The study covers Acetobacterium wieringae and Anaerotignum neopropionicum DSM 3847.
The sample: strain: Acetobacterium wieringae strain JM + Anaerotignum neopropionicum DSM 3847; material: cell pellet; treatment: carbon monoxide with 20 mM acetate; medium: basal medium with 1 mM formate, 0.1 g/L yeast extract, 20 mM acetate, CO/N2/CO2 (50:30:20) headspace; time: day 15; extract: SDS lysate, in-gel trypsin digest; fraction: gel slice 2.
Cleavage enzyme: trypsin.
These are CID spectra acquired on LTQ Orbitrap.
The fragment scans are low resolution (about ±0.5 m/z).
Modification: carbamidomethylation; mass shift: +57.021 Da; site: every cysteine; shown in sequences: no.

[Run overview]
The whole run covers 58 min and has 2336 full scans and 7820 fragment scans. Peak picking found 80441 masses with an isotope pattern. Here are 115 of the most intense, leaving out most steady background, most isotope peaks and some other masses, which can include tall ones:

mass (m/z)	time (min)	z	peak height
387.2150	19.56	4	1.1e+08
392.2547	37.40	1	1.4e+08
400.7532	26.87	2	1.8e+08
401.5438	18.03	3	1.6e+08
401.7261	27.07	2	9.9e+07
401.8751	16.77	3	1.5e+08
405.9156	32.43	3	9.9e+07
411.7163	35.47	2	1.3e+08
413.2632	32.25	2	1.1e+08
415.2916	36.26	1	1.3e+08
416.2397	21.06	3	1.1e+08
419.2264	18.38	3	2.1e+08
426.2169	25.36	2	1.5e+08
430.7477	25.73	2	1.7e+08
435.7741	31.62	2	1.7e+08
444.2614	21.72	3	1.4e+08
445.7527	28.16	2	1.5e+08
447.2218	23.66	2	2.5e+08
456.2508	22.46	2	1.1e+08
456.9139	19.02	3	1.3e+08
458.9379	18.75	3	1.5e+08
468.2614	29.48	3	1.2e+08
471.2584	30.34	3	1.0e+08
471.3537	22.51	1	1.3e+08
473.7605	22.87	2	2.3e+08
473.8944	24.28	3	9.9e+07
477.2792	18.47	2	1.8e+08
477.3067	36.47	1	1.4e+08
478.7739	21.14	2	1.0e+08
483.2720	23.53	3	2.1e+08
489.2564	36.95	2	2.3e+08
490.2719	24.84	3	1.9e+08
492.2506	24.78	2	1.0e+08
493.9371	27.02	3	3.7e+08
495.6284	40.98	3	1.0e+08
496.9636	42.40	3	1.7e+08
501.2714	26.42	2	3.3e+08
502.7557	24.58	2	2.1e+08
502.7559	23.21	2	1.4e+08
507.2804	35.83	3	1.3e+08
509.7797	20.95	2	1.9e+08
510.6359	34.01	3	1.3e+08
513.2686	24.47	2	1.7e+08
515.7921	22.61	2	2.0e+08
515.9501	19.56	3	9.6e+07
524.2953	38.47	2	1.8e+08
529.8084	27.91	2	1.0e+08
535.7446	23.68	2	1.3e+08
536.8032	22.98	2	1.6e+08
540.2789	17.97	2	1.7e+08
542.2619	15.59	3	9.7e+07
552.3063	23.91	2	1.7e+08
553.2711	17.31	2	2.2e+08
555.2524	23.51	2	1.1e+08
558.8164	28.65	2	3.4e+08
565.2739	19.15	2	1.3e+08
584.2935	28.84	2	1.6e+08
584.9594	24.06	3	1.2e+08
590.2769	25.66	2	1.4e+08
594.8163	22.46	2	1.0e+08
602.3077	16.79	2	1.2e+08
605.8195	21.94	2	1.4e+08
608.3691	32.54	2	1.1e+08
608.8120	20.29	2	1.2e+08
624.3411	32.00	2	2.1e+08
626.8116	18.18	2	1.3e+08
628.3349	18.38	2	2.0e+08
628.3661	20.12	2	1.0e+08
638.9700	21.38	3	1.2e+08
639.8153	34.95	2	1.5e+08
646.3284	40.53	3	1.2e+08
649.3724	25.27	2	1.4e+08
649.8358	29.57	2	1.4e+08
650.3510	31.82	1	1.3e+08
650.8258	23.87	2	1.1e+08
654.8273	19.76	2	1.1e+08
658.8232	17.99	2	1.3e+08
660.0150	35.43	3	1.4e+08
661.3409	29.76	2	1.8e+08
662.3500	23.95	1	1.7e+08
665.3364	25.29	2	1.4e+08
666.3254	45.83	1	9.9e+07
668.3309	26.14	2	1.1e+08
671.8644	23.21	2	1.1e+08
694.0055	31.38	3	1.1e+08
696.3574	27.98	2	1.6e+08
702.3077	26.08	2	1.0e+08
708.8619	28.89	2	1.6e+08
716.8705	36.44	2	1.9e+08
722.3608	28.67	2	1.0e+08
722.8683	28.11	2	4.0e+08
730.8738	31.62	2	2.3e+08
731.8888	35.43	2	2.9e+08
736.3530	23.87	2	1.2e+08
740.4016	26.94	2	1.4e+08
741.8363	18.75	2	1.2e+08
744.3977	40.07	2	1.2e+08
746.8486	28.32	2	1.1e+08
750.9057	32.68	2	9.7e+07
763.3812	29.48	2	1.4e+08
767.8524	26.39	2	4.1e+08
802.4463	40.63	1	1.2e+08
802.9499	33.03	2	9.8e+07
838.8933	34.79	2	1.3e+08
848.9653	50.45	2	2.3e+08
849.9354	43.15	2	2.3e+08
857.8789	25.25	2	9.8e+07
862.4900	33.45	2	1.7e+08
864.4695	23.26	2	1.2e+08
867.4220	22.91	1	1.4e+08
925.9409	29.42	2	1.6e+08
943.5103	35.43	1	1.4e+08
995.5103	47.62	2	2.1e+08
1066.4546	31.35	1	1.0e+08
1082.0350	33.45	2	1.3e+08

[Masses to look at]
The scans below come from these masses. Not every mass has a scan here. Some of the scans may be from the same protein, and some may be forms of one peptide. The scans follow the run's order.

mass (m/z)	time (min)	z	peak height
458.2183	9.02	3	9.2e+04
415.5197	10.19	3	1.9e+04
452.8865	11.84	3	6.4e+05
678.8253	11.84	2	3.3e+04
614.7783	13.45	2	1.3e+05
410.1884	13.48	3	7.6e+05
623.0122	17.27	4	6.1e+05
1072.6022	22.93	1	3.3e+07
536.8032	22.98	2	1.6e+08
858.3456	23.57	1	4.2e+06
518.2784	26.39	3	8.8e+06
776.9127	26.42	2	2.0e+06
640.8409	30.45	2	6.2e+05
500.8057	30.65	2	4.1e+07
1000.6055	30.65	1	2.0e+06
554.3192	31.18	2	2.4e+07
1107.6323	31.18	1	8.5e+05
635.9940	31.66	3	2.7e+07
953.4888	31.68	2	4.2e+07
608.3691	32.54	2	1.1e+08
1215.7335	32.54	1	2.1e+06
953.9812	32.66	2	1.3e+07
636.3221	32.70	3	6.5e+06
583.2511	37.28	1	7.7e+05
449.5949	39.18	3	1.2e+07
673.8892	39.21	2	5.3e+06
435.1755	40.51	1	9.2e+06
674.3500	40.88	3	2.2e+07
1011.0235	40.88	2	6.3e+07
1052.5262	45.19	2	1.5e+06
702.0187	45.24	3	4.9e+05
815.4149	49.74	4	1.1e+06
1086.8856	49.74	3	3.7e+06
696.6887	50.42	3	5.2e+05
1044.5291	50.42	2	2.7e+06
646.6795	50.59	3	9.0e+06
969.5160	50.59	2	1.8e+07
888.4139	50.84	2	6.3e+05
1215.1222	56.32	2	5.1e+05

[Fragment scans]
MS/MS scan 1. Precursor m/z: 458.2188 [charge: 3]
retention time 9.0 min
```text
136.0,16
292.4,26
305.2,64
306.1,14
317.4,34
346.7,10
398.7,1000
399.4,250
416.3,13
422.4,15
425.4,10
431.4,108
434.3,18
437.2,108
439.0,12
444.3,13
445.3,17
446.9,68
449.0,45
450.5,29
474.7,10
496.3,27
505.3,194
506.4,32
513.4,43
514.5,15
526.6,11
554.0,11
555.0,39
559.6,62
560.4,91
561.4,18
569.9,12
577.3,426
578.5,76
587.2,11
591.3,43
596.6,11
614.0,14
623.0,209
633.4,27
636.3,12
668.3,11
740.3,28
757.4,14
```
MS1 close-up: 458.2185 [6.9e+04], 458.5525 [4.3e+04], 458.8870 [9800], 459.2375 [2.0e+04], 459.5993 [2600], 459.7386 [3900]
Assignments: y3 +TGK = 305.2; y5 +AE = 505.3; y6 +K = 633.4; y6++ = 317.4; y7++ +Y = 398.7; y11++ = 623.0; b5 = 577.3; b6 +Y = 740.3; y5 isotope = 506.4; b5 isotope = 578.5
Assignment: KAM[Oxidation]DDYKAETGK
Posterior probability: 99%
Protein: R-phenyllactate dehydratase beta subunit (fldC, A0A136WEH2, Anaerotignum neopropionicum)

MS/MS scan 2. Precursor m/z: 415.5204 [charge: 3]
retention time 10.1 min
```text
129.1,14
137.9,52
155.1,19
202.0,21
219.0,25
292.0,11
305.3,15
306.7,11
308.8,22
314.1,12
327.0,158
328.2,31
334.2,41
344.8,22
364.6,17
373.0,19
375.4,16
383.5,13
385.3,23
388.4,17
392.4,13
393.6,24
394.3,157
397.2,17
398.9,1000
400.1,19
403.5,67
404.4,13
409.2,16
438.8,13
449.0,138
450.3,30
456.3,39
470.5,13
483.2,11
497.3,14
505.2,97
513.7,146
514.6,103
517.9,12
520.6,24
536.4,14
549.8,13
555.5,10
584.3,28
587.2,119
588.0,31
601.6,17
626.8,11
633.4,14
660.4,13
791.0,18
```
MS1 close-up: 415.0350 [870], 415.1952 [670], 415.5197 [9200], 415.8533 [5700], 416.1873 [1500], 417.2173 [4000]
Compared with scan 1, this peptide measures about 128.10 Da lighter. The peaks in common include scan 1's y5 and y7++. Shifted by that mass: scan 1's b5 to 449.0 (b4 here).
Assignments: y5 = 505.2; y7++ +YK = 398.9; y8++ +D = 456.3; y9++ +D = 513.7; y10++ +M[Oxidation] = 587.2; b2 +AM[Oxidation] = 219.0; b3 +D = 334.2; b4 +D = 449.0
Assignment: AM[Oxidation]DDYKAETGK
Posterior probability: 99%
Protein: R-phenyllactate dehydratase beta subunit (fldC, A0A136WEH2, Anaerotignum neopropionicum)

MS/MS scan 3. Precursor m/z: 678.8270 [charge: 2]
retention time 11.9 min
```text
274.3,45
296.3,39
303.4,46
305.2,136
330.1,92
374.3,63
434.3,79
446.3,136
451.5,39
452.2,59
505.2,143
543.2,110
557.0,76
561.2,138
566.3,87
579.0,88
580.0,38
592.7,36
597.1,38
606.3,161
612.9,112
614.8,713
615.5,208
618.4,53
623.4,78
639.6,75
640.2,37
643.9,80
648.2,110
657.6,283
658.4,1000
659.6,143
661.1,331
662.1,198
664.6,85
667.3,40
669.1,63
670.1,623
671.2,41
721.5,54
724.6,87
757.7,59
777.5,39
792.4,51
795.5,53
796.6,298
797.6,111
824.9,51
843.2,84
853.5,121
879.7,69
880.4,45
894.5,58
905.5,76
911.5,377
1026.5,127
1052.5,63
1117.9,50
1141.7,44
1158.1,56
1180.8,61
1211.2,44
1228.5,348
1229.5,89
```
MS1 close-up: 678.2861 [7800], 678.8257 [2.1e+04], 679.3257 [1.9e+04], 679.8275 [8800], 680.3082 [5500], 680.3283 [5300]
Relative to scan 1, the neutral mass is about 16.00 Da lighter. The peaks in common include that scan's y3 and y5. Shifted by that mass, divided by the ion's charge: scan 1's b5 to 561.2, y11++ to 614.8.
Assignments: y3 +TGK = 305.2; y4 +E = 434.3; y5 +A = 505.2; y7 +YK = 796.6; y8 +D = 911.5; y9 +D = 1026.5; y11 +AM = 1228.5; y11++ = 614.8; b4 = 446.3; b5 +D = 561.2; b9 = 1052.5; y8-NH3 = 894.5; b5-H2O = 543.2; b8-H2O = 905.5; a3 = 303.4; parent-H2O++ = 670.1; y7 isotope = 797.6; y11 isotope = 1229.5
Assignment: KAMDDYKAETGK
Posterior probability: 99%
Protein: R-phenyllactate dehydratase beta subunit (fldC, A0A136WEH2, Anaerotignum neopropionicum)

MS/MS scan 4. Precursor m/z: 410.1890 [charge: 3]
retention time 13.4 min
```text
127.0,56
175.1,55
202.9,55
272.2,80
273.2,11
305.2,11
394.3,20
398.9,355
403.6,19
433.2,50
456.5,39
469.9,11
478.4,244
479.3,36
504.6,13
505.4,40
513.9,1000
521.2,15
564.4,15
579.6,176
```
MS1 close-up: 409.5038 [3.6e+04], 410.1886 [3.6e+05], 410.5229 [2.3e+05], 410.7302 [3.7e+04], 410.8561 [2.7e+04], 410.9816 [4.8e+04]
Compared with scan 2, this peptide measures about 15.99 Da lighter. The peaks in common include that scan's y5, y7++, y8++ and y9++. Moved by the same mass, divided by the ion's charge: scan 2's b4 to 433.2, y10++ to 579.6.
Assignments: y5 = 505.4; y7++ +YK = 398.9; y8++ +D = 456.5; y9++ +D = 513.9; y10++ +M = 579.6; b4 = 433.2; a2 = 175.1
Assignment: AMDDYKAETGK
Posterior probability: 99%
Protein: R-phenyllactate dehydratase beta subunit (fldC, A0A136WEH2, Anaerotignum neopropionicum)

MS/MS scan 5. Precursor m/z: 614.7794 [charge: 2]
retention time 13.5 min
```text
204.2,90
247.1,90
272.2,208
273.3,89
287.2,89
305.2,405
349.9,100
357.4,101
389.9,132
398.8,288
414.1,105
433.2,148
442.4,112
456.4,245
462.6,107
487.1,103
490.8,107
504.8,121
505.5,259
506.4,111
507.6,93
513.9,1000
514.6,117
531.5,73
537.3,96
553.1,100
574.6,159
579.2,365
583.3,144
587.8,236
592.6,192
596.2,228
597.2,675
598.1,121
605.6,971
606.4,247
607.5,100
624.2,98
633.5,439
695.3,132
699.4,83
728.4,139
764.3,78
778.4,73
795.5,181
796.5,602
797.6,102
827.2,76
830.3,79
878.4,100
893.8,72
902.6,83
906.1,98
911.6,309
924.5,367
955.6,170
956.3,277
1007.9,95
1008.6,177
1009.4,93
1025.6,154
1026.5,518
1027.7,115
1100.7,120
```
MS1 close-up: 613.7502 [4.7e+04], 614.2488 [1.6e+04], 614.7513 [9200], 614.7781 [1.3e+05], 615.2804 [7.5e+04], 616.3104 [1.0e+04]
Same neutral mass as scan 4, at another charge and at about the same time. The peaks in common include scan 4's b4, y5, y8++, y9++ and y10++.
Assignments: y2 +GK = 204.2; y3 +T = 305.2; y5 +AE = 505.5; y6 +K = 633.5; y7 +Y = 796.5; y8 +D = 911.6; y8++ = 456.4; y9 +D = 1026.5; y9++ = 513.9; y10++ +M = 579.2; b4 = 433.2; b5 +Y = 596.2; b7 +KA = 795.5; b8 +E = 924.5; b9 +T = 1025.6; y3-H2O = 287.2; b9-NH3 or y9-H2O = 1008.6; parent-H2O++ = 605.6; y5 isotope = 506.4; y7 isotope = 797.6; y9 isotope = 1027.7
Assignment: AMDDYKAETGK
Posterior probability: 99%
Protein: R-phenyllactate dehydratase beta subunit (fldC, A0A136WEH2, Anaerotignum neopropionicum)

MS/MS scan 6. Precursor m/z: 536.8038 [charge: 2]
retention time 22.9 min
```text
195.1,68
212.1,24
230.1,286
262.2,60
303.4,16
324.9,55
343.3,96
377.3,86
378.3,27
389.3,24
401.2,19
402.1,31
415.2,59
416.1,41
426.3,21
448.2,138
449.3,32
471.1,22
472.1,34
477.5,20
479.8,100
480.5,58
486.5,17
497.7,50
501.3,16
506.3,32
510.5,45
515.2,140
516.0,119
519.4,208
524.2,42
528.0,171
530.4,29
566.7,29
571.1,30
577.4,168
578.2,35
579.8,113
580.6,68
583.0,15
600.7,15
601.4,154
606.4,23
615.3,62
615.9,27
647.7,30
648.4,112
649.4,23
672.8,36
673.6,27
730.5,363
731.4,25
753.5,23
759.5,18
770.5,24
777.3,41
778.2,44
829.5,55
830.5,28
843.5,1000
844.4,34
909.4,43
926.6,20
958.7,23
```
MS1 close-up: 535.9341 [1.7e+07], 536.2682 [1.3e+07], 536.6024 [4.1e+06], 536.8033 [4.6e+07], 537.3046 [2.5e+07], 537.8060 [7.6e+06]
Assignments: y5 = 530.4; y6 +A = 601.4; y7 +E = 730.5; y8 +L = 843.5; b2 +TQ = 230.1; b3 +L = 343.3; b7 = 770.5; b9 +GV = 926.6; b2-H2O = 212.1; b7-NH3 = 753.5; b9-NH3 = 909.4; a5 = 515.2; parent-H2O++ = 528.0; y7 isotope = 731.4; y8 isotope = 844.4
Assignment: TQLEANLGVK
Posterior probability: 99%
Protein: R-phenyllactate dehydratase beta subunit (fldC, A0A136WEH2, Anaerotignum neopropionicum)

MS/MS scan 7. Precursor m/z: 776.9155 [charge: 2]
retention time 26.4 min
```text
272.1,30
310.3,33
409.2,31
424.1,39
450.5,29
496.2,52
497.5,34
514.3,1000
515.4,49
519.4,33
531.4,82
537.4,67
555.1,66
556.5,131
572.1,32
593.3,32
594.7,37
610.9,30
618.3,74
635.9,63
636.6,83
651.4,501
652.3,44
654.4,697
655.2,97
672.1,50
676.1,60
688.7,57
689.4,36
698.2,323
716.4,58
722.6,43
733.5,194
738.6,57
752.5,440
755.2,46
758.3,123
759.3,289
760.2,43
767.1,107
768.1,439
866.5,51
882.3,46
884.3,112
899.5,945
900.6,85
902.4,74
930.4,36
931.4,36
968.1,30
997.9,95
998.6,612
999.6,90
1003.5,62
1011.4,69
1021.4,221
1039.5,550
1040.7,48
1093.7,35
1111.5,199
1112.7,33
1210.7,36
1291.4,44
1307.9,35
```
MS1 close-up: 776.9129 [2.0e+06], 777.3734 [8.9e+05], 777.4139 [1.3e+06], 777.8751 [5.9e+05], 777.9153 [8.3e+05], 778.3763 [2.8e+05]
Assignments: y4 = 514.3; y5 +H = 651.4; y6 +T = 752.5; y7 +F = 899.5; y8 +V = 998.6; y9 +I = 1111.5; y9++ = 556.5; y10 +V = 1210.7; y11 +P = 1307.9; y12++ +S = 698.2; b7 = 654.4; b10 +FTH = 1039.5; y2-NH3 = 272.1; y4-H2O = 496.2; y9-H2O = 1093.7; b6-H2O = 537.4; parent-H2O++ = 768.1; y4 isotope = 515.4; y5 isotope = 652.3; y7 isotope = 900.6; y8 isotope = 999.6
Assignment: GTSPVIVFTHPQNR
Posterior probability: 99%
Protein: R-phenyllactate dehydratase beta subunit (fldC, A0A136WEH2, Anaerotignum neopropionicum)

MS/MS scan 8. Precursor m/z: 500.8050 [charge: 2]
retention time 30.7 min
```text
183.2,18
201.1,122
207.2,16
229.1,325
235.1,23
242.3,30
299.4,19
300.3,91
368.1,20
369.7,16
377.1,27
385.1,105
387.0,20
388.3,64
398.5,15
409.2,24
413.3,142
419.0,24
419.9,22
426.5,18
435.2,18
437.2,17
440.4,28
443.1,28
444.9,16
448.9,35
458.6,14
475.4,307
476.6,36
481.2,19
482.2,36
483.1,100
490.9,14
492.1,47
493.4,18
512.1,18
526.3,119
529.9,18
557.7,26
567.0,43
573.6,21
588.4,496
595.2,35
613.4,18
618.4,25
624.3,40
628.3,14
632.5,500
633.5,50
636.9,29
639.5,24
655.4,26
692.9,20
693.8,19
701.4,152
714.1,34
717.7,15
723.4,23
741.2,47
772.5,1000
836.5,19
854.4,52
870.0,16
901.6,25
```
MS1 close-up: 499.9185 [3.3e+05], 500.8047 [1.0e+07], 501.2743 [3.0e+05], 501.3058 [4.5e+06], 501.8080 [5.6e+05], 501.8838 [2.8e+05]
Assignments: y3 +QLK = 388.3; y4 +S = 475.4; y5 +L = 588.4; y6 +I = 701.4; y7 +A = 772.5; y7++ = 387.0; y8 +E = 901.6; b2 +VE = 229.1; b3 +A = 300.3; b4 +I = 413.3; b5 +L = 526.3; b8 +SQL = 854.4; y2-H2O = 242.3; b6-H2O = 595.2; b7-H2O = 723.4; a2 = 201.1; a4 = 385.1; y4 isotope = 476.6
Assignment: VEAILSQLK
Posterior probability: 99%
Protein: R-phenyllactate dehydratase beta subunit (fldC, A0A136WEH2, Anaerotignum neopropionicum)

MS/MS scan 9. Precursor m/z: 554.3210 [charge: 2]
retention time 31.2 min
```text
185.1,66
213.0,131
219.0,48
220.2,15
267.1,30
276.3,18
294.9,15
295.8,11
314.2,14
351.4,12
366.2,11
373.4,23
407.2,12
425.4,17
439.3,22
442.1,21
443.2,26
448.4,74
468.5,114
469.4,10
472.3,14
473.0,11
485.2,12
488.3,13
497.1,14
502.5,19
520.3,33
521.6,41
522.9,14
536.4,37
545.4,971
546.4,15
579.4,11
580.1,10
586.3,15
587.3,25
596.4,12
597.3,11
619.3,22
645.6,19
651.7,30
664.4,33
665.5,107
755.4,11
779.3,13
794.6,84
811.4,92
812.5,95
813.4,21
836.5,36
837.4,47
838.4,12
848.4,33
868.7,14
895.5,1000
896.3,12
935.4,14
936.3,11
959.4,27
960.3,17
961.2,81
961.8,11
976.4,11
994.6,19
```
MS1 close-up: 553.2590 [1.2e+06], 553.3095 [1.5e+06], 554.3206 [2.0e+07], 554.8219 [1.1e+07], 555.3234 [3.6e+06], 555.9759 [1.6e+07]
Assignments: y3 +LIK = 373.4; y5 +YE = 665.5; y6 +E = 794.6; y7 +T = 895.5; y7++ = 448.4; b2 +LV = 213.0; b4 +TE = 443.2; b7 +YEL = 848.4; y7-H2O++ = 439.3; a2 = 185.1; parent-H2O++ = 545.4
Assignment: LVTEYELIK
Posterior probability: 99%
Protein: R-phenyllactate dehydratase beta subunit (fldC, A0A136WEH2, Anaerotignum neopropionicum)

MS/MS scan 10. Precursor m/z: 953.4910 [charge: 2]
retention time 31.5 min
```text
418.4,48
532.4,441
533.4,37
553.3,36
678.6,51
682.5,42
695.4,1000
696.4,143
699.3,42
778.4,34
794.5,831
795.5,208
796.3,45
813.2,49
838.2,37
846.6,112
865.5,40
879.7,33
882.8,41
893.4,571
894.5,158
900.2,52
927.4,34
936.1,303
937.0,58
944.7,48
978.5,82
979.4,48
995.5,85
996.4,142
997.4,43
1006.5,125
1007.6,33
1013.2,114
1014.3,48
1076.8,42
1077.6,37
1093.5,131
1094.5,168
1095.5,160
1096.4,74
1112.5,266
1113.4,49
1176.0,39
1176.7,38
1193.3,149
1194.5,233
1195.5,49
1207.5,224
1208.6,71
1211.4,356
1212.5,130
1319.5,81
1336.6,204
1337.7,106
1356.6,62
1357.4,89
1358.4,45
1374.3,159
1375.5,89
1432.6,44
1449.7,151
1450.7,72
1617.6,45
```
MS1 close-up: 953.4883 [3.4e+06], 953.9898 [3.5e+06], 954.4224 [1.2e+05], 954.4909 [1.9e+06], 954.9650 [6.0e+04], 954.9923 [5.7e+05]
Assignments: y3 +ENR = 418.4; y4 +N = 532.4; y5 +Y = 695.4; y6 +V = 794.5; y7 +V = 893.4; y8 +I = 1006.5; y9 +S = 1093.5; y10 +N = 1207.5; y11 +E = 1336.6; y12 +L = 1449.7; y15++ +NGA = 846.6; b7 = 699.3; b8 +N = 813.2; b11 +SIV = 1112.5; b12 +V = 1211.4; b15 +YNE = 1617.6; y11-NH3 = 1319.5; y12-NH3 = 1432.6; b6-NH3 = 553.3; b7-NH3 = 682.5; b10-H2O = 995.5; b10-NH3 = 996.4; b11-H2O = 1094.5; b12-NH3 = 1194.5; b13-H2O = 1356.6; y4 isotope = 533.4; y5 isotope = 696.4; y6 isotope = 795.5; y7 isotope = 894.5; b10-NH3 isotope = 997.4; y8 isotope = 1007.6; b11 isotope = 1113.4; b12-NH3 isotope = 1195.5; y10 isotope = 1208.6; b12 isotope = 1212.5; y11 isotope = 1337.7; y12 isotope = 1450.7
Assignment: ITNGALENSIVVYNENR
Posterior probability: 99%
Protein: R-phenyllactate dehydratase beta subunit (fldC, A0A136WEH2, Anaerotignum neopropionicum)

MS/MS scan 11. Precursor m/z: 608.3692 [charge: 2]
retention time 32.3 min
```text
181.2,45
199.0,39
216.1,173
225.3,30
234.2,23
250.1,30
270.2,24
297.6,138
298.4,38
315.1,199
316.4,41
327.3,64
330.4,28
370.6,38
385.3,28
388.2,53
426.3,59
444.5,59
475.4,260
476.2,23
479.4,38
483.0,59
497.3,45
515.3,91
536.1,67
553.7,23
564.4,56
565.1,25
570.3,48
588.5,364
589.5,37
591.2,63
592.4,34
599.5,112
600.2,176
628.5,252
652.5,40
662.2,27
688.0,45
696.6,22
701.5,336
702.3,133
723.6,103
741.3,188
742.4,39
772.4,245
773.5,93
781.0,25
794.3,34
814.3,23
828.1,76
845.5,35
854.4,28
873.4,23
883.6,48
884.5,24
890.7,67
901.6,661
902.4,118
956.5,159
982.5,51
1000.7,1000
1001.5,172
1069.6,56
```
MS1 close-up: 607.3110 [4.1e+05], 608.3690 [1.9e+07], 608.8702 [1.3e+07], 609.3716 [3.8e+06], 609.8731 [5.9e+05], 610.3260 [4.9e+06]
Compared with scan 8, this peptide measures about 215.13 Da heavier. Shared peaks include scan 8's y3, y4, y5, y6, y7 and y8. Moved by the same mass: scan 8's b2 to 444.5 (b4 here), b3 to 515.3 (b5 here), b4 to 628.5 (b6 here), b5 to 741.3 (b7 here), b8 to 1069.6 (b10 here).
Assignments: y3 +QLK = 388.2; y4 +S = 475.4; y5 +L = 588.5; y6 +I = 701.5; y7 +A = 772.4; y8 +E = 901.6; y9 +V = 1000.7; b2 +SK = 216.1; b3 +V = 315.1; b4 +E = 444.5; b5 +A = 515.3; b6 +I = 628.5; b7 +L = 741.3; b9 +SQ = 956.5; b10 +L = 1069.6; y5-H2O = 570.3; y8-H2O = 883.6; b4-H2O = 426.3; b5-H2O = 497.3; b7-H2O = 723.6; parent-H2O++ = 599.5; y5 isotope = 589.5; y6 isotope = 702.3; b7 isotope = 742.4; y7 isotope = 773.5; y8 isotope = 902.4; y9 isotope = 1001.5
Assignment: SKVEAILSQLK
Posterior probability: 99%
Protein: R-phenyllactate dehydratase beta subunit (fldC, A0A136WEH2, Anaerotignum neopropionicum)

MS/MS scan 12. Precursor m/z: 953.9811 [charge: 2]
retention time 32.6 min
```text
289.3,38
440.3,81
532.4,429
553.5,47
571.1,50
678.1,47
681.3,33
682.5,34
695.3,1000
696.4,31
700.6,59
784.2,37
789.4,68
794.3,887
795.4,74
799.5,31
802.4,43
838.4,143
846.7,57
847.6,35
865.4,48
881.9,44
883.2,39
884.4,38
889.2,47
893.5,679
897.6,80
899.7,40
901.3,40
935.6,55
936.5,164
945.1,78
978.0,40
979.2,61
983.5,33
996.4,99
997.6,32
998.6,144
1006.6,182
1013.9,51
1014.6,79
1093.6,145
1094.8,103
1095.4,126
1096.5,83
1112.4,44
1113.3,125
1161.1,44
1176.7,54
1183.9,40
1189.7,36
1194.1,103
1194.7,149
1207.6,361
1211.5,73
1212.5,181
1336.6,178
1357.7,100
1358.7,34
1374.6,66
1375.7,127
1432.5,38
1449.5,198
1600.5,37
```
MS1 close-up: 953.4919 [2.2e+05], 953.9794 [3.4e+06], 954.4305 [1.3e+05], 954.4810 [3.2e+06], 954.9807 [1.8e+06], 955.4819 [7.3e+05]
Relative to scan 10, this peptide measures about 0.98 Da heavier. The peaks in common include scan 10's y5, y6, y7, y8, y9, y10, y11 and y12.
Assignments: y2 +NR = 289.3; y4 +NE = 532.4; y5 +Y = 695.3; y6 +V = 794.3; y7 +V = 893.5; y8 +I = 1006.6; y9 +S = 1093.6; y10 +N = 1207.6; y11 +E = 1336.6; y12 +L = 1449.5; y14++ +GA = 789.4; y16++ +TN[Deamidated] = 897.6; b6 = 571.1; b9 +ENS = 901.3; b10 +I = 1014.6; b11 +V = 1113.3; b12 +V = 1212.5; b13 +Y = 1375.7; y10-H2O = 1189.7; b5-H2O = 440.3; b6-H2O = 553.5; b7-H2O = 682.5; b9-NH3 = 884.4; b10-H2O = 996.4; b11-H2O = 1095.4; b12-H2O = 1194.7; b13-H2O = 1357.7; parent-H2O++ = 945.1; y5 isotope = 696.4; y6 isotope = 795.4; y9 isotope = 1094.8
Assignment: ITN[Deamidated]GALENSIVVYNENR
Posterior probability: 95%
Protein: R-phenyllactate dehydratase beta subunit (fldC, A0A136WEH2, Anaerotignum neopropionicum)

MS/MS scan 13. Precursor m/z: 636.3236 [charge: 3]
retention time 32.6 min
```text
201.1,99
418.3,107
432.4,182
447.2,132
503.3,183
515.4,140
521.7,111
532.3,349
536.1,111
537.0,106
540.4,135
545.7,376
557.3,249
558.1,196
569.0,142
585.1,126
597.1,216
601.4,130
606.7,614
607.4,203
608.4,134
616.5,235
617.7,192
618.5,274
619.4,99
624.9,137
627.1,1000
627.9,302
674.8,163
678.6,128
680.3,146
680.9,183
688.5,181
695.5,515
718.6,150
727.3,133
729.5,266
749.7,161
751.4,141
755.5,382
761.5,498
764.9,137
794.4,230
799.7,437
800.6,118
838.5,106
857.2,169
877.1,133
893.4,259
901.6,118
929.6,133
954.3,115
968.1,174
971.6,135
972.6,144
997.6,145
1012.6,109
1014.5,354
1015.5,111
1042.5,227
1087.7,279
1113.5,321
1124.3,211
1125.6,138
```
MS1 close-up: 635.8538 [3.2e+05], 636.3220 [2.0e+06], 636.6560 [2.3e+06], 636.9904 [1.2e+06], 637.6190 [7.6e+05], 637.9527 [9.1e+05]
Assignments: y3 +ENR = 418.3; y4 +N = 532.3; y5 +Y = 695.5; y6 +V = 794.4; y7 +V = 893.4; y7++ = 447.2; b10 = 1014.5; b11 +V = 1113.5; b11++ = 557.3; b12++ +V = 606.7; b13++ +Y = 688.5; b10 isotope = 1015.5
Assignment: ITN[Deamidated]GALENSIVVYNENR
Posterior probability: 45%
Other candidates: ITNGALEN[Deamidated]SIVVYNENR (confidence 40%); other (confidence 15%)
The fragments leave the site open.
Protein: R-phenyllactate dehydratase beta subunit (fldC, A0A136WEH2, Anaerotignum neopropionicum)

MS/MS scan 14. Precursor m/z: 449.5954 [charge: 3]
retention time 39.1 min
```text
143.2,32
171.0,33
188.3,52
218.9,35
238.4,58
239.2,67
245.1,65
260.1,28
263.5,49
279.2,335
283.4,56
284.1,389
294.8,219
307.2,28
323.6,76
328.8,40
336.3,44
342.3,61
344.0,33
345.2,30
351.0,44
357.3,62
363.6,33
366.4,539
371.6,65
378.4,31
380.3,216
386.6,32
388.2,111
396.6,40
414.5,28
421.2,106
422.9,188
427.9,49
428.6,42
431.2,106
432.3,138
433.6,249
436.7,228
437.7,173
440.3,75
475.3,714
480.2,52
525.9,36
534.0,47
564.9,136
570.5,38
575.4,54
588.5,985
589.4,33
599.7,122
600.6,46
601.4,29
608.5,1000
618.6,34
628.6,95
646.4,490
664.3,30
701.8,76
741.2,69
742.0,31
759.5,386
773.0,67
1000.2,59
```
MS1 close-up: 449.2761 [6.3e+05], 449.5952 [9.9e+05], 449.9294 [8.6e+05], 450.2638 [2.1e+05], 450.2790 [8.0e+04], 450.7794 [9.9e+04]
Relative to scan 11, the neutral mass is about 131.04 Da heavier. Shared peaks include that scan's y3, y4 and y5. Moved by the same mass: that scan's b4 to 575.4 (b5 here), b5 to 646.4 (b6 here), b6 to 759.5 (b7 here).
Assignments: y3 +QLK = 388.2; y4 +S = 475.3; y5 +L = 588.5; y5++ = 294.8; y10++ = 564.9; y11++ +S = 608.5; b5 = 575.4; b6 +A = 646.4; b7 +I = 759.5; b7++ = 380.3; b8++ +L = 436.7; y5-H2O = 570.5; y11-H2O++ = 599.7; y5 isotope = 589.4
Assignment: MSKVEAILSQLK
Posterior probability: 99%
Protein: R-phenyllactate dehydratase beta subunit (fldC, A0A136WEH2, Anaerotignum neopropionicum)

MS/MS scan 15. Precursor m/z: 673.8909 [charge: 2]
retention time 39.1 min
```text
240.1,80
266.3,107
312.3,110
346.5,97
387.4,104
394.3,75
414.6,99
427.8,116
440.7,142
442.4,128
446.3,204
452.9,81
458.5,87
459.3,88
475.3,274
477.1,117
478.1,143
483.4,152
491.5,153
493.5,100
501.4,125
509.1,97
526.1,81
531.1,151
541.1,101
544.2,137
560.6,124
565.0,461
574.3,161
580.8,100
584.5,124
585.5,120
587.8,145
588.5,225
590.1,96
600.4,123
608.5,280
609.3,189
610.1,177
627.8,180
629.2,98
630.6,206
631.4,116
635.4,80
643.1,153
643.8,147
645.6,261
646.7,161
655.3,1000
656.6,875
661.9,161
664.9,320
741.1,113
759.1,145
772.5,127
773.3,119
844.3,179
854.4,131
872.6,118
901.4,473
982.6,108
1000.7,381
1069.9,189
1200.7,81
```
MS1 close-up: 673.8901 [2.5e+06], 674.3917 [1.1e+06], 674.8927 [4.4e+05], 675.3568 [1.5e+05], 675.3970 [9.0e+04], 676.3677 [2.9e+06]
The same neutral mass as scan 14, in a different charge state and at about the same time. Shared peaks include scan 14's y4, y5, y10++ and y11++.
Assignments: y4 = 475.3; y5 +L = 588.5; y7 +AI = 772.5; y8 +E = 901.4; y9 +V = 1000.7; y10++ +K = 565.0; y11++ +S = 608.5; b4 = 446.3; b8 = 872.6; b11 +SQL = 1200.7; parent-H2O++ = 664.9
Assignment: MSKVEAILSQLK
Posterior probability: 99%
Protein: R-phenyllactate dehydratase beta subunit (fldC, A0A136WEH2, Anaerotignum neopropionicum)

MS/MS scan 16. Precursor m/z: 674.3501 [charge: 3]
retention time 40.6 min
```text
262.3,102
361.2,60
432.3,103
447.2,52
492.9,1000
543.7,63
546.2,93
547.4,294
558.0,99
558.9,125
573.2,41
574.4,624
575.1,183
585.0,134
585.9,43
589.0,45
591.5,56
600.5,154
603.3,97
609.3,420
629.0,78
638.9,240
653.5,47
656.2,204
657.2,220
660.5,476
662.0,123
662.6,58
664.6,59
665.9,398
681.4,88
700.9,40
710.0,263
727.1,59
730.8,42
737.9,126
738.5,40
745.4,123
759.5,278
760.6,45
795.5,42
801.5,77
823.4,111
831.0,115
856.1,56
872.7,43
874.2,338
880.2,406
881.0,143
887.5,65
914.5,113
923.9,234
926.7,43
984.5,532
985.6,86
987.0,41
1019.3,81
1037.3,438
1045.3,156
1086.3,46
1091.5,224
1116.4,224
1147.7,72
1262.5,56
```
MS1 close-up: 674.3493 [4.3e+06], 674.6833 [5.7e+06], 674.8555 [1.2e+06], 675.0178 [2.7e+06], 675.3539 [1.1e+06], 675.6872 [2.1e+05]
Assignments: y2 +SR = 262.3; y3 +V = 361.2; y4 +A = 432.3; y5 +D = 547.4; y6 +I = 660.5; y7 +V = 759.5; y8 +Q = 887.5; y9 +P = 984.5; y9++ = 492.9; y10 +Y = 1147.7; y10++ = 574.4; y11++ +E = 638.9; y13++ +AA = 710.0; y15++ +QV = 823.4; b5 = 603.3; b7 +AA = 745.4; b8 +E = 874.2; b9 +Y = 1037.3; b11 +PQ = 1262.5; b12++ +V = 681.4; b13++ +I = 737.9; b14++ +D = 795.5; b15++ +A = 831.0; b16++ +V = 880.2; b17++ +S = 923.9; y13-H2O++ = 700.9; b10-H2O = 1116.4; b10-H2O++ = 558.9; y7 isotope = 760.6; y9 isotope = 985.6
Assignment: EFVQVAAEYPQVIDAVSR
Posterior probability: 99%
Protein: R-phenyllactate dehydratase beta subunit (fldC, A0A136WEH2, Anaerotignum neopropionicum)

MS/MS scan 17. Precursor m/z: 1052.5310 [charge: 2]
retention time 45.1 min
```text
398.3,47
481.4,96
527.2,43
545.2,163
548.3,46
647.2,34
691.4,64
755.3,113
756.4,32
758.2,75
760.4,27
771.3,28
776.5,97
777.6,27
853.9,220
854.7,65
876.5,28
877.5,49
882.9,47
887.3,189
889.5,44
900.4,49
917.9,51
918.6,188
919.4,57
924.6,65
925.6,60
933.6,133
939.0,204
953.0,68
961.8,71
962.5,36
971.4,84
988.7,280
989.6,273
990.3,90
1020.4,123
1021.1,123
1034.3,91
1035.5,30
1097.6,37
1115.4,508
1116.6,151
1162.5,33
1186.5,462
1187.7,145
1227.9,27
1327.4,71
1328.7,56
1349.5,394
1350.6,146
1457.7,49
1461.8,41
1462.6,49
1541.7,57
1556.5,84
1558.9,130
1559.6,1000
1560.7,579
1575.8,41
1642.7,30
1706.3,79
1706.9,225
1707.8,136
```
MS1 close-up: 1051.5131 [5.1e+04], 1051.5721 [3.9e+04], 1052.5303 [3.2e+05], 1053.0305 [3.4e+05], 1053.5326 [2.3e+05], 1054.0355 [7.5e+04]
Assignments: y5 = 548.3; y6 +V = 647.2; y7 +L = 760.4; y8 +E = 889.5; y10 +PE = 1115.4; y11 +A = 1186.5; y12 +Y = 1349.5; y13 +I = 1462.6; y14 +P = 1559.6; y15 +M[Oxidation] = 1706.9; y15++ = 853.9; y17++ +GI = 939.0; y18++ +V = 988.7; b5 = 398.3; b6 +M[Oxidation] = 545.2; b8 +PI = 755.3; b9 +Y = 918.6; b14 = 1457.7; b15 +V = 1556.5; b18++ +HAT = 933.6; y10-H2O = 1097.6; y14-H2O = 1541.7; b6-H2O = 527.2; b9-H2O = 900.4; b10-H2O = 971.4; b8 isotope = 756.4; b9 isotope = 919.4; y10 isotope = 1116.6; y11 isotope = 1187.7; y12 isotope = 1350.6; y14 isotope = 1560.7; y15 isotope = 1707.8
Assignment: GAVGIM[Oxidation]PIYAPEELVHATGY
Posterior probability: 99%
Protein: R-phenyllactate dehydratase beta subunit (fldC, A0A136WEH2, Anaerotignum neopropionicum)

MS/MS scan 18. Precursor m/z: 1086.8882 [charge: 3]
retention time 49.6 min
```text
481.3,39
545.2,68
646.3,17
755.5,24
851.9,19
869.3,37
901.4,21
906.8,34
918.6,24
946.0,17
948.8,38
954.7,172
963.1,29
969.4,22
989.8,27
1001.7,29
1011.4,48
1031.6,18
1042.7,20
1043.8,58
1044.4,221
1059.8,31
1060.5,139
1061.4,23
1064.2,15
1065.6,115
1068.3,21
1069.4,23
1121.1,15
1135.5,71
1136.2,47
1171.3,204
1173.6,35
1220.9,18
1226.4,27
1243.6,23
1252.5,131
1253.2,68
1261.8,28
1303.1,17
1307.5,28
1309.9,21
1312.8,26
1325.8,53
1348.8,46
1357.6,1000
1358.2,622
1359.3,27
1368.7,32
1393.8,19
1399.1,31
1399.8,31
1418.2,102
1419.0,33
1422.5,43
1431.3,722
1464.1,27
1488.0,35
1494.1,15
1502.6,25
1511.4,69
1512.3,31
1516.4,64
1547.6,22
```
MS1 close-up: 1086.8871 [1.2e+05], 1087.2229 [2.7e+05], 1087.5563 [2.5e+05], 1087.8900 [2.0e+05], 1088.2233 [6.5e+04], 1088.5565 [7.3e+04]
Relative to scan 17, the neutral mass is about 1154.60 Da heavier. Shared peaks include that scan's b6, b8 and b9. Shifted by that mass, divided by the ion's charge: scan 17's y15++ to 1431.3 (y26++ here), y17++ to 1516.4 (y28++ here).
Assignments: y6 = 646.3; y10 = 1060.5; y11 +L = 1173.6; y22++ = 1171.3; y23++ +Y = 1252.5; y25++ +PI = 1357.6; y26++ +M[Oxidation] = 1431.3; y26+++ = 954.7; y27++ +I = 1488.0; y28++ +G = 1516.4; y29+++ +V = 1044.4; b6 = 545.2; b8 +PI = 755.5; b9 +Y = 918.6; y10 isotope = 1061.4
Assignment: GAVGIM[Oxidation]PIYAPEELVHATGYLPM[Oxidation]GIWGAQGK
Posterior probability: 99%
Protein: R-phenyllactate dehydratase beta subunit (fldC, A0A136WEH2, Anaerotignum neopropionicum)

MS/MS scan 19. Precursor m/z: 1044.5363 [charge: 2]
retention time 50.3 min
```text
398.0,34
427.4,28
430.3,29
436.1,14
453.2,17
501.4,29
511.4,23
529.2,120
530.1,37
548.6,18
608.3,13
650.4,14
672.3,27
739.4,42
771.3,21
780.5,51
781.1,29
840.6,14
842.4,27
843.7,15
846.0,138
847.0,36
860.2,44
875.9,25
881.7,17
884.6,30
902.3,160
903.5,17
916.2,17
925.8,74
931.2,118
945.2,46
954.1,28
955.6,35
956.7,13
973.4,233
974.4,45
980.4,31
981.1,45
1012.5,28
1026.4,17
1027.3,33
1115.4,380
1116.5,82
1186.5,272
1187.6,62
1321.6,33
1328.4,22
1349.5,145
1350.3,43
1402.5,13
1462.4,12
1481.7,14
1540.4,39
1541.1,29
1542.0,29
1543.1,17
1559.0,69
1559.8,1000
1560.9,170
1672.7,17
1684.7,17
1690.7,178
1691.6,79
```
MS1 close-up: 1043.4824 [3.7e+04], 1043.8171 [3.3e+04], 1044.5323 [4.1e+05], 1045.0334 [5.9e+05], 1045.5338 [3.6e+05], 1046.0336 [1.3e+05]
Against scan 17, the neutral mass is about 15.99 Da lighter. Recurring here: scan 17's b5, y10, y11, y12 and y14. Moved by the same mass, divided by the ion's charge: scan 17's b6 to 529.2, b8 to 739.4, y15 to 1690.7, y15++ to 846.0, y17++ to 931.2.
Assignments: y10 = 1115.4; y11 +A = 1186.5; y12 +Y = 1349.5; y14 +PI = 1559.8; y14++ = 780.5; y15 +M = 1690.7; y15++ = 846.0; y17++ +GI = 931.2; y18++ +V = 980.4; b5 = 398.0; b6 +M = 529.2; b8 +PI = 739.4; b10 +YA = 973.4; b13 +PEE = 1328.4; y14-H2O++ = 771.3; y15-H2O = 1672.7; b9 or y16++ = 902.3; b10 isotope = 974.4; y10 isotope = 1116.5; y11 isotope = 1187.6; y12 isotope = 1350.3; y14 isotope = 1560.9; y15 isotope = 1691.6
Assignment: GAVGIMPIYAPEELVHATGY
Posterior probability: 90%
Protein: R-phenyllactate dehydratase beta subunit (fldC, A0A136WEH2, Anaerotignum neopropionicum)

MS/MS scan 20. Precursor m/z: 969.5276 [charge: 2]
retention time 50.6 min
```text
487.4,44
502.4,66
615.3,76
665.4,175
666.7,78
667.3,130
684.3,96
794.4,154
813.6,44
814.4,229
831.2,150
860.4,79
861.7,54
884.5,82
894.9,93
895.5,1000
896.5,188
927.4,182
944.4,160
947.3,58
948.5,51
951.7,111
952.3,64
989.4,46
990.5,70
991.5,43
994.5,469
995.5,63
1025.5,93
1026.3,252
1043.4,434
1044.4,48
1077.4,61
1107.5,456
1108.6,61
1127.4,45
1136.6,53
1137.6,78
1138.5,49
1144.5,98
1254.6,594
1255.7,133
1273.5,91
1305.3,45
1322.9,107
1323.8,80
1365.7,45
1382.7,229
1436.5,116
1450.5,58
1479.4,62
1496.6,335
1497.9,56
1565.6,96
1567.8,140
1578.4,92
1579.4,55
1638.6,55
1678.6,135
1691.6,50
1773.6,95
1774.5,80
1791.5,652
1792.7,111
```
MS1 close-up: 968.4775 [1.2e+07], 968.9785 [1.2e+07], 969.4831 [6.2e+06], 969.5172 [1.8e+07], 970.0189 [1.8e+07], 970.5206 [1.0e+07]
Against scan 9, the neutral mass is about 830.41 Da heavier. The peaks in common include that scan's y5, y6 and y7. Moved by the same mass: that scan's b2 to 1043.4 (b10 here), b4 to 1273.5 (b12 here), b7 to 1678.6 (b15 here).
Assignments: y4 = 502.4; y5 +Y = 665.4; y6 +E = 794.4; y7 +T = 895.5; y8 +V = 994.5; y9 +L = 1107.5; y10 +F = 1254.6; y11 +Q = 1382.7; y12 +N = 1496.6; y13 +A = 1567.8; y14 +A = 1638.6; y15++ +E = 884.5; b7 = 684.3; b8 +F = 831.2; b9 +L = 944.4; b10 +V = 1043.4; b11 +T = 1144.5; b12 +E = 1273.5; b13 +Y = 1436.5; b14 +E = 1565.6; b15 +L = 1678.6; y11-NH3 = 1365.7; b7-NH3 = 667.3; b8-NH3 = 814.4; b9-NH3 = 927.4; b10-H2O = 1025.5; b10-NH3 = 1026.3; b11-NH3 = 1127.4; y7 isotope = 896.5; y8 isotope = 995.5; b10 isotope = 1044.4; y9 isotope = 1108.6; y10 isotope = 1255.7
Assignment: GLEAANQFLVTEYELIK
Posterior probability: 90%
Protein: R-phenyllactate dehydratase beta subunit (fldC, A0A136WEH2, Anaerotignum neopropionicum)

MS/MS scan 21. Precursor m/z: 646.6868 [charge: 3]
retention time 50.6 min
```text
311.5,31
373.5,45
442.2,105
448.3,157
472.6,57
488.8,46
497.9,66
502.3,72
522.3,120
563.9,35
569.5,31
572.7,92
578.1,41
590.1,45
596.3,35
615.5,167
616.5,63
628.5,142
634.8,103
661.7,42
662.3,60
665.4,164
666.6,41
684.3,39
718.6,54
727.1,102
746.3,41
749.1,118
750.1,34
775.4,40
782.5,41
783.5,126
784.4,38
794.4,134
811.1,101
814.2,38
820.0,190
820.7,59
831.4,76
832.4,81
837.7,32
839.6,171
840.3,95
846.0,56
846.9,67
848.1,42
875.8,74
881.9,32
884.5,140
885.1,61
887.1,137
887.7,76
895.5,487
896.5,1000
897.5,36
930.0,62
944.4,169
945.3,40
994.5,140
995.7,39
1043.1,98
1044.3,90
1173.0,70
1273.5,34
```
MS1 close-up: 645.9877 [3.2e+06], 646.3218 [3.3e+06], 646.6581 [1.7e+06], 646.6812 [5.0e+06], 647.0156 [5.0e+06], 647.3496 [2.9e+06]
The same neutral mass as scan 20, in a different charge state and at about the same time. Recurring here: scan 20's b9, b12, y4, y5, y6, y7, y8 and y15++.
Assignments: y4 = 502.3; y5 +Y = 665.4; y6 +E = 794.4; y7 +T = 895.5; y7++ = 448.3; y8 +V = 994.5; y8++ = 497.9; y12++ = 749.1; y14++ +AA = 820.0; y15++ +E = 884.5; b5 = 442.2; b7 +NQ = 684.3; b8 +F = 831.4; b9 +L = 944.4; b10++ +V = 522.3; b11++ +T = 572.7; b12 +E = 1273.5; b14++ +YE = 783.5; b15++ +L = 840.3; b16++ +I = 896.5; y8-H2O++ = 488.8; y14-H2O++ = 811.1; b11-H2O++ = 563.9; y5 isotope = 666.6; b9 isotope = 945.3
Assignment: GLEAANQFLVTEYELIK
Posterior probability: 90%
Protein: R-phenyllactate dehydratase beta subunit (fldC, A0A136WEH2, Anaerotignum neopropionicum)

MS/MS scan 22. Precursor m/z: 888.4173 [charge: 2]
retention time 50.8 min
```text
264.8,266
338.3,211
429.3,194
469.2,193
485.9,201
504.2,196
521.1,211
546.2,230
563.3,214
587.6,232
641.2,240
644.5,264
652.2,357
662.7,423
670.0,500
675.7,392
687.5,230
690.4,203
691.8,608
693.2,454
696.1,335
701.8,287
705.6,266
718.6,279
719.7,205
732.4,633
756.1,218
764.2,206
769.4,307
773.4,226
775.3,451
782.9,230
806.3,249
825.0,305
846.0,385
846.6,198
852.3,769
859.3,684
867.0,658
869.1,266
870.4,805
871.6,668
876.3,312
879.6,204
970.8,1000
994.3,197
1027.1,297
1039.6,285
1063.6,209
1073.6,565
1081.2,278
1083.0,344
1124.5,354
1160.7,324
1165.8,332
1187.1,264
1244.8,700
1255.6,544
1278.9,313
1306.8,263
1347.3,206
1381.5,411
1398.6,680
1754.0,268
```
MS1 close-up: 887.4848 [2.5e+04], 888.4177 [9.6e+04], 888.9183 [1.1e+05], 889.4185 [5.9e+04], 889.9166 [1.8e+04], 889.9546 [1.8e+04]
Assignments: y4 = 521.1; y5 +M = 652.2; y7 +SI = 852.3; y12 = 1398.6; b5 = 546.2; b6 +F = 693.2; b7 +A = 764.2; b10 +CSI = 1124.5; b11 +M = 1255.6; y4-NH3 = 504.2; y2 or b2 = 264.8; parent-H2O++ = 879.6
Assignment: TYLPAFACSIMQQVM[Oxidation]
Posterior probability: 99%
Protein: R-phenyllactate dehydratase beta subunit (fldC, A0A136WEH2, Anaerotignum neopropionicum)

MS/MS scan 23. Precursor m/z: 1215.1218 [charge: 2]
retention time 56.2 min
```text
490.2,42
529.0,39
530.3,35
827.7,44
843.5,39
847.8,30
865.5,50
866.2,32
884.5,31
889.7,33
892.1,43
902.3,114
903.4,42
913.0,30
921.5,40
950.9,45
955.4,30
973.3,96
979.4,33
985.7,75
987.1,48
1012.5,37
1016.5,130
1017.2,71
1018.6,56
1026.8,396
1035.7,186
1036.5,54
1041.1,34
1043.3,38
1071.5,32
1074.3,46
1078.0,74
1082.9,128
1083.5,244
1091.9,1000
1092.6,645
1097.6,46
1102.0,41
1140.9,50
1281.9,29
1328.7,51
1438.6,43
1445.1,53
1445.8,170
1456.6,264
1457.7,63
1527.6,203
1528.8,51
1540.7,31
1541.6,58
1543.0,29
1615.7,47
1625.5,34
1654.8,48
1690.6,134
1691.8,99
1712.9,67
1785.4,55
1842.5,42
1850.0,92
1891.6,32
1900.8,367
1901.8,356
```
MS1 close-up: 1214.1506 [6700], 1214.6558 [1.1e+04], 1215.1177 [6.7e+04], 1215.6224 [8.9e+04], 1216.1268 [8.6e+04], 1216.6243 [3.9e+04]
Against scan 19, the neutral mass is about 341.17 Da heavier. The peaks in common include scan 19's b10. Shifted by that mass, divided by the ion's charge: scan 19's y10 to 1456.6 (y13 here), y11 to 1527.6 (y14 here), y12 to 1690.6 (y15 here), y14 to 1900.8 (y17 here), y14++ to 950.9 (y17++ here).
Assignments: y13 = 1456.6; y14 +A = 1527.6; y15 +Y = 1690.6; y17 +PI = 1900.8; y17++ = 950.9; y18++ +M = 1016.5; b9 = 902.3; b10 +A = 973.3; b15 = 1540.7; b18 +HAT = 1850.0; b20++ +GY = 1035.7; b21++ +L = 1091.9; y13-H2O = 1438.6; b10-H2O = 955.4; b21-H2O++ = 1082.9; b9 isotope = 903.4; y13 isotope = 1457.7; y14 isotope = 1528.8; y15 isotope = 1691.8; y17 isotope = 1901.8
Assignment: GAVGIMPIYAPEELVHATGYLPM
Posterior probability: 99%
Protein: R-phenyllactate dehydratase beta subunit (fldC, A0A136WEH2, Anaerotignum neopropionicum)

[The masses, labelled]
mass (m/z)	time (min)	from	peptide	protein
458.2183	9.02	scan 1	KAM[Oxidation]DDYKAETGK	fldC
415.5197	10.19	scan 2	AM[Oxidation]DDYKAETGK	fldC
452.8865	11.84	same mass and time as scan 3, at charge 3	KAMDDYKAETGK	fldC
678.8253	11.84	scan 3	KAMDDYKAETGK	fldC
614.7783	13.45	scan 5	AMDDYKAETGK	fldC
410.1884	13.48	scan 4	AMDDYKAETGK	fldC
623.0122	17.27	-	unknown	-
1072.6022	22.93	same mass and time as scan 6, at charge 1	TQLEANLGVK	fldC
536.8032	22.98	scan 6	TQLEANLGVK	fldC
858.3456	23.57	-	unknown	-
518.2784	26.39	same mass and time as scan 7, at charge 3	GTSPVIVFTHPQNR	fldC
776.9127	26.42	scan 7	GTSPVIVFTHPQNR	fldC
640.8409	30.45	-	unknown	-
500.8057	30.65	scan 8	VEAILSQLK	fldC
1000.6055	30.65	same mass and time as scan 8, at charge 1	VEAILSQLK	fldC
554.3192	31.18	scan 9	LVTEYELIK	fldC
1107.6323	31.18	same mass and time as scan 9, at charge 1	LVTEYELIK	fldC
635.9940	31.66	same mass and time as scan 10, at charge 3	ITNGALENSIVVYNENR	fldC
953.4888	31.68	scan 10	ITNGALENSIVVYNENR	fldC
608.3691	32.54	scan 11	SKVEAILSQLK	fldC
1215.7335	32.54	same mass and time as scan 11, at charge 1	SKVEAILSQLK	fldC
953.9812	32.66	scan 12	ITN[Deamidated]GALENSIVVYNENR	fldC
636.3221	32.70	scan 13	ITN[Deamidated]GALENSIVVYNENR (site uncertain)	fldC
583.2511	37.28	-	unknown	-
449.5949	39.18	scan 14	MSKVEAILSQLK	fldC
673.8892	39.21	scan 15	MSKVEAILSQLK	fldC
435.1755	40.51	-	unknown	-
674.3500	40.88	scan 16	EFVQVAAEYPQVIDAVSR	fldC
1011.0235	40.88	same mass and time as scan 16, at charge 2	EFVQVAAEYPQVIDAVSR	fldC
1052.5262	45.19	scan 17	GAVGIM[Oxidation]PIYAPEELVHATGY	fldC
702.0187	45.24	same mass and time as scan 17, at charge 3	GAVGIM[Oxidation]PIYAPEELVHATGY	fldC
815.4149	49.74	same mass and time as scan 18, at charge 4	GAVGIM[Oxidation]PIYAPEELVHATGYLPM[Oxidation]GIWGAQGK	fldC
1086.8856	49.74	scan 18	GAVGIM[Oxidation]PIYAPEELVHATGYLPM[Oxidation]GIWGAQGK	fldC
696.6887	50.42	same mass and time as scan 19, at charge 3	GAVGIMPIYAPEELVHATGY	fldC
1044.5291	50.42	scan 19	GAVGIMPIYAPEELVHATGY	fldC
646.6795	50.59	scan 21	GLEAANQFLVTEYELIK	fldC
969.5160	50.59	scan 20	GLEAANQFLVTEYELIK	fldC
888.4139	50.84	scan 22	TYLPAFACSIMQQVM[Oxidation]	fldC
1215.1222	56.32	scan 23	GAVGIMPIYAPEELVHATGYLPM	fldC

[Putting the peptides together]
- Scans 1, 2, 3, 4, 5, 6, 7, 8, 9, 10, 11, 12, 13, 14, 15, 16, 17, 18, 19, 20, 21, 22 and 23: 15 peptides of R-phenyllactate dehydratase beta subunit (fldC, A0A136WEH2, Anaerotignum neopropionicum). These scans cover residues 1-12, 20-62, 69-83, 115-172 and 177-194 of its 374 residues.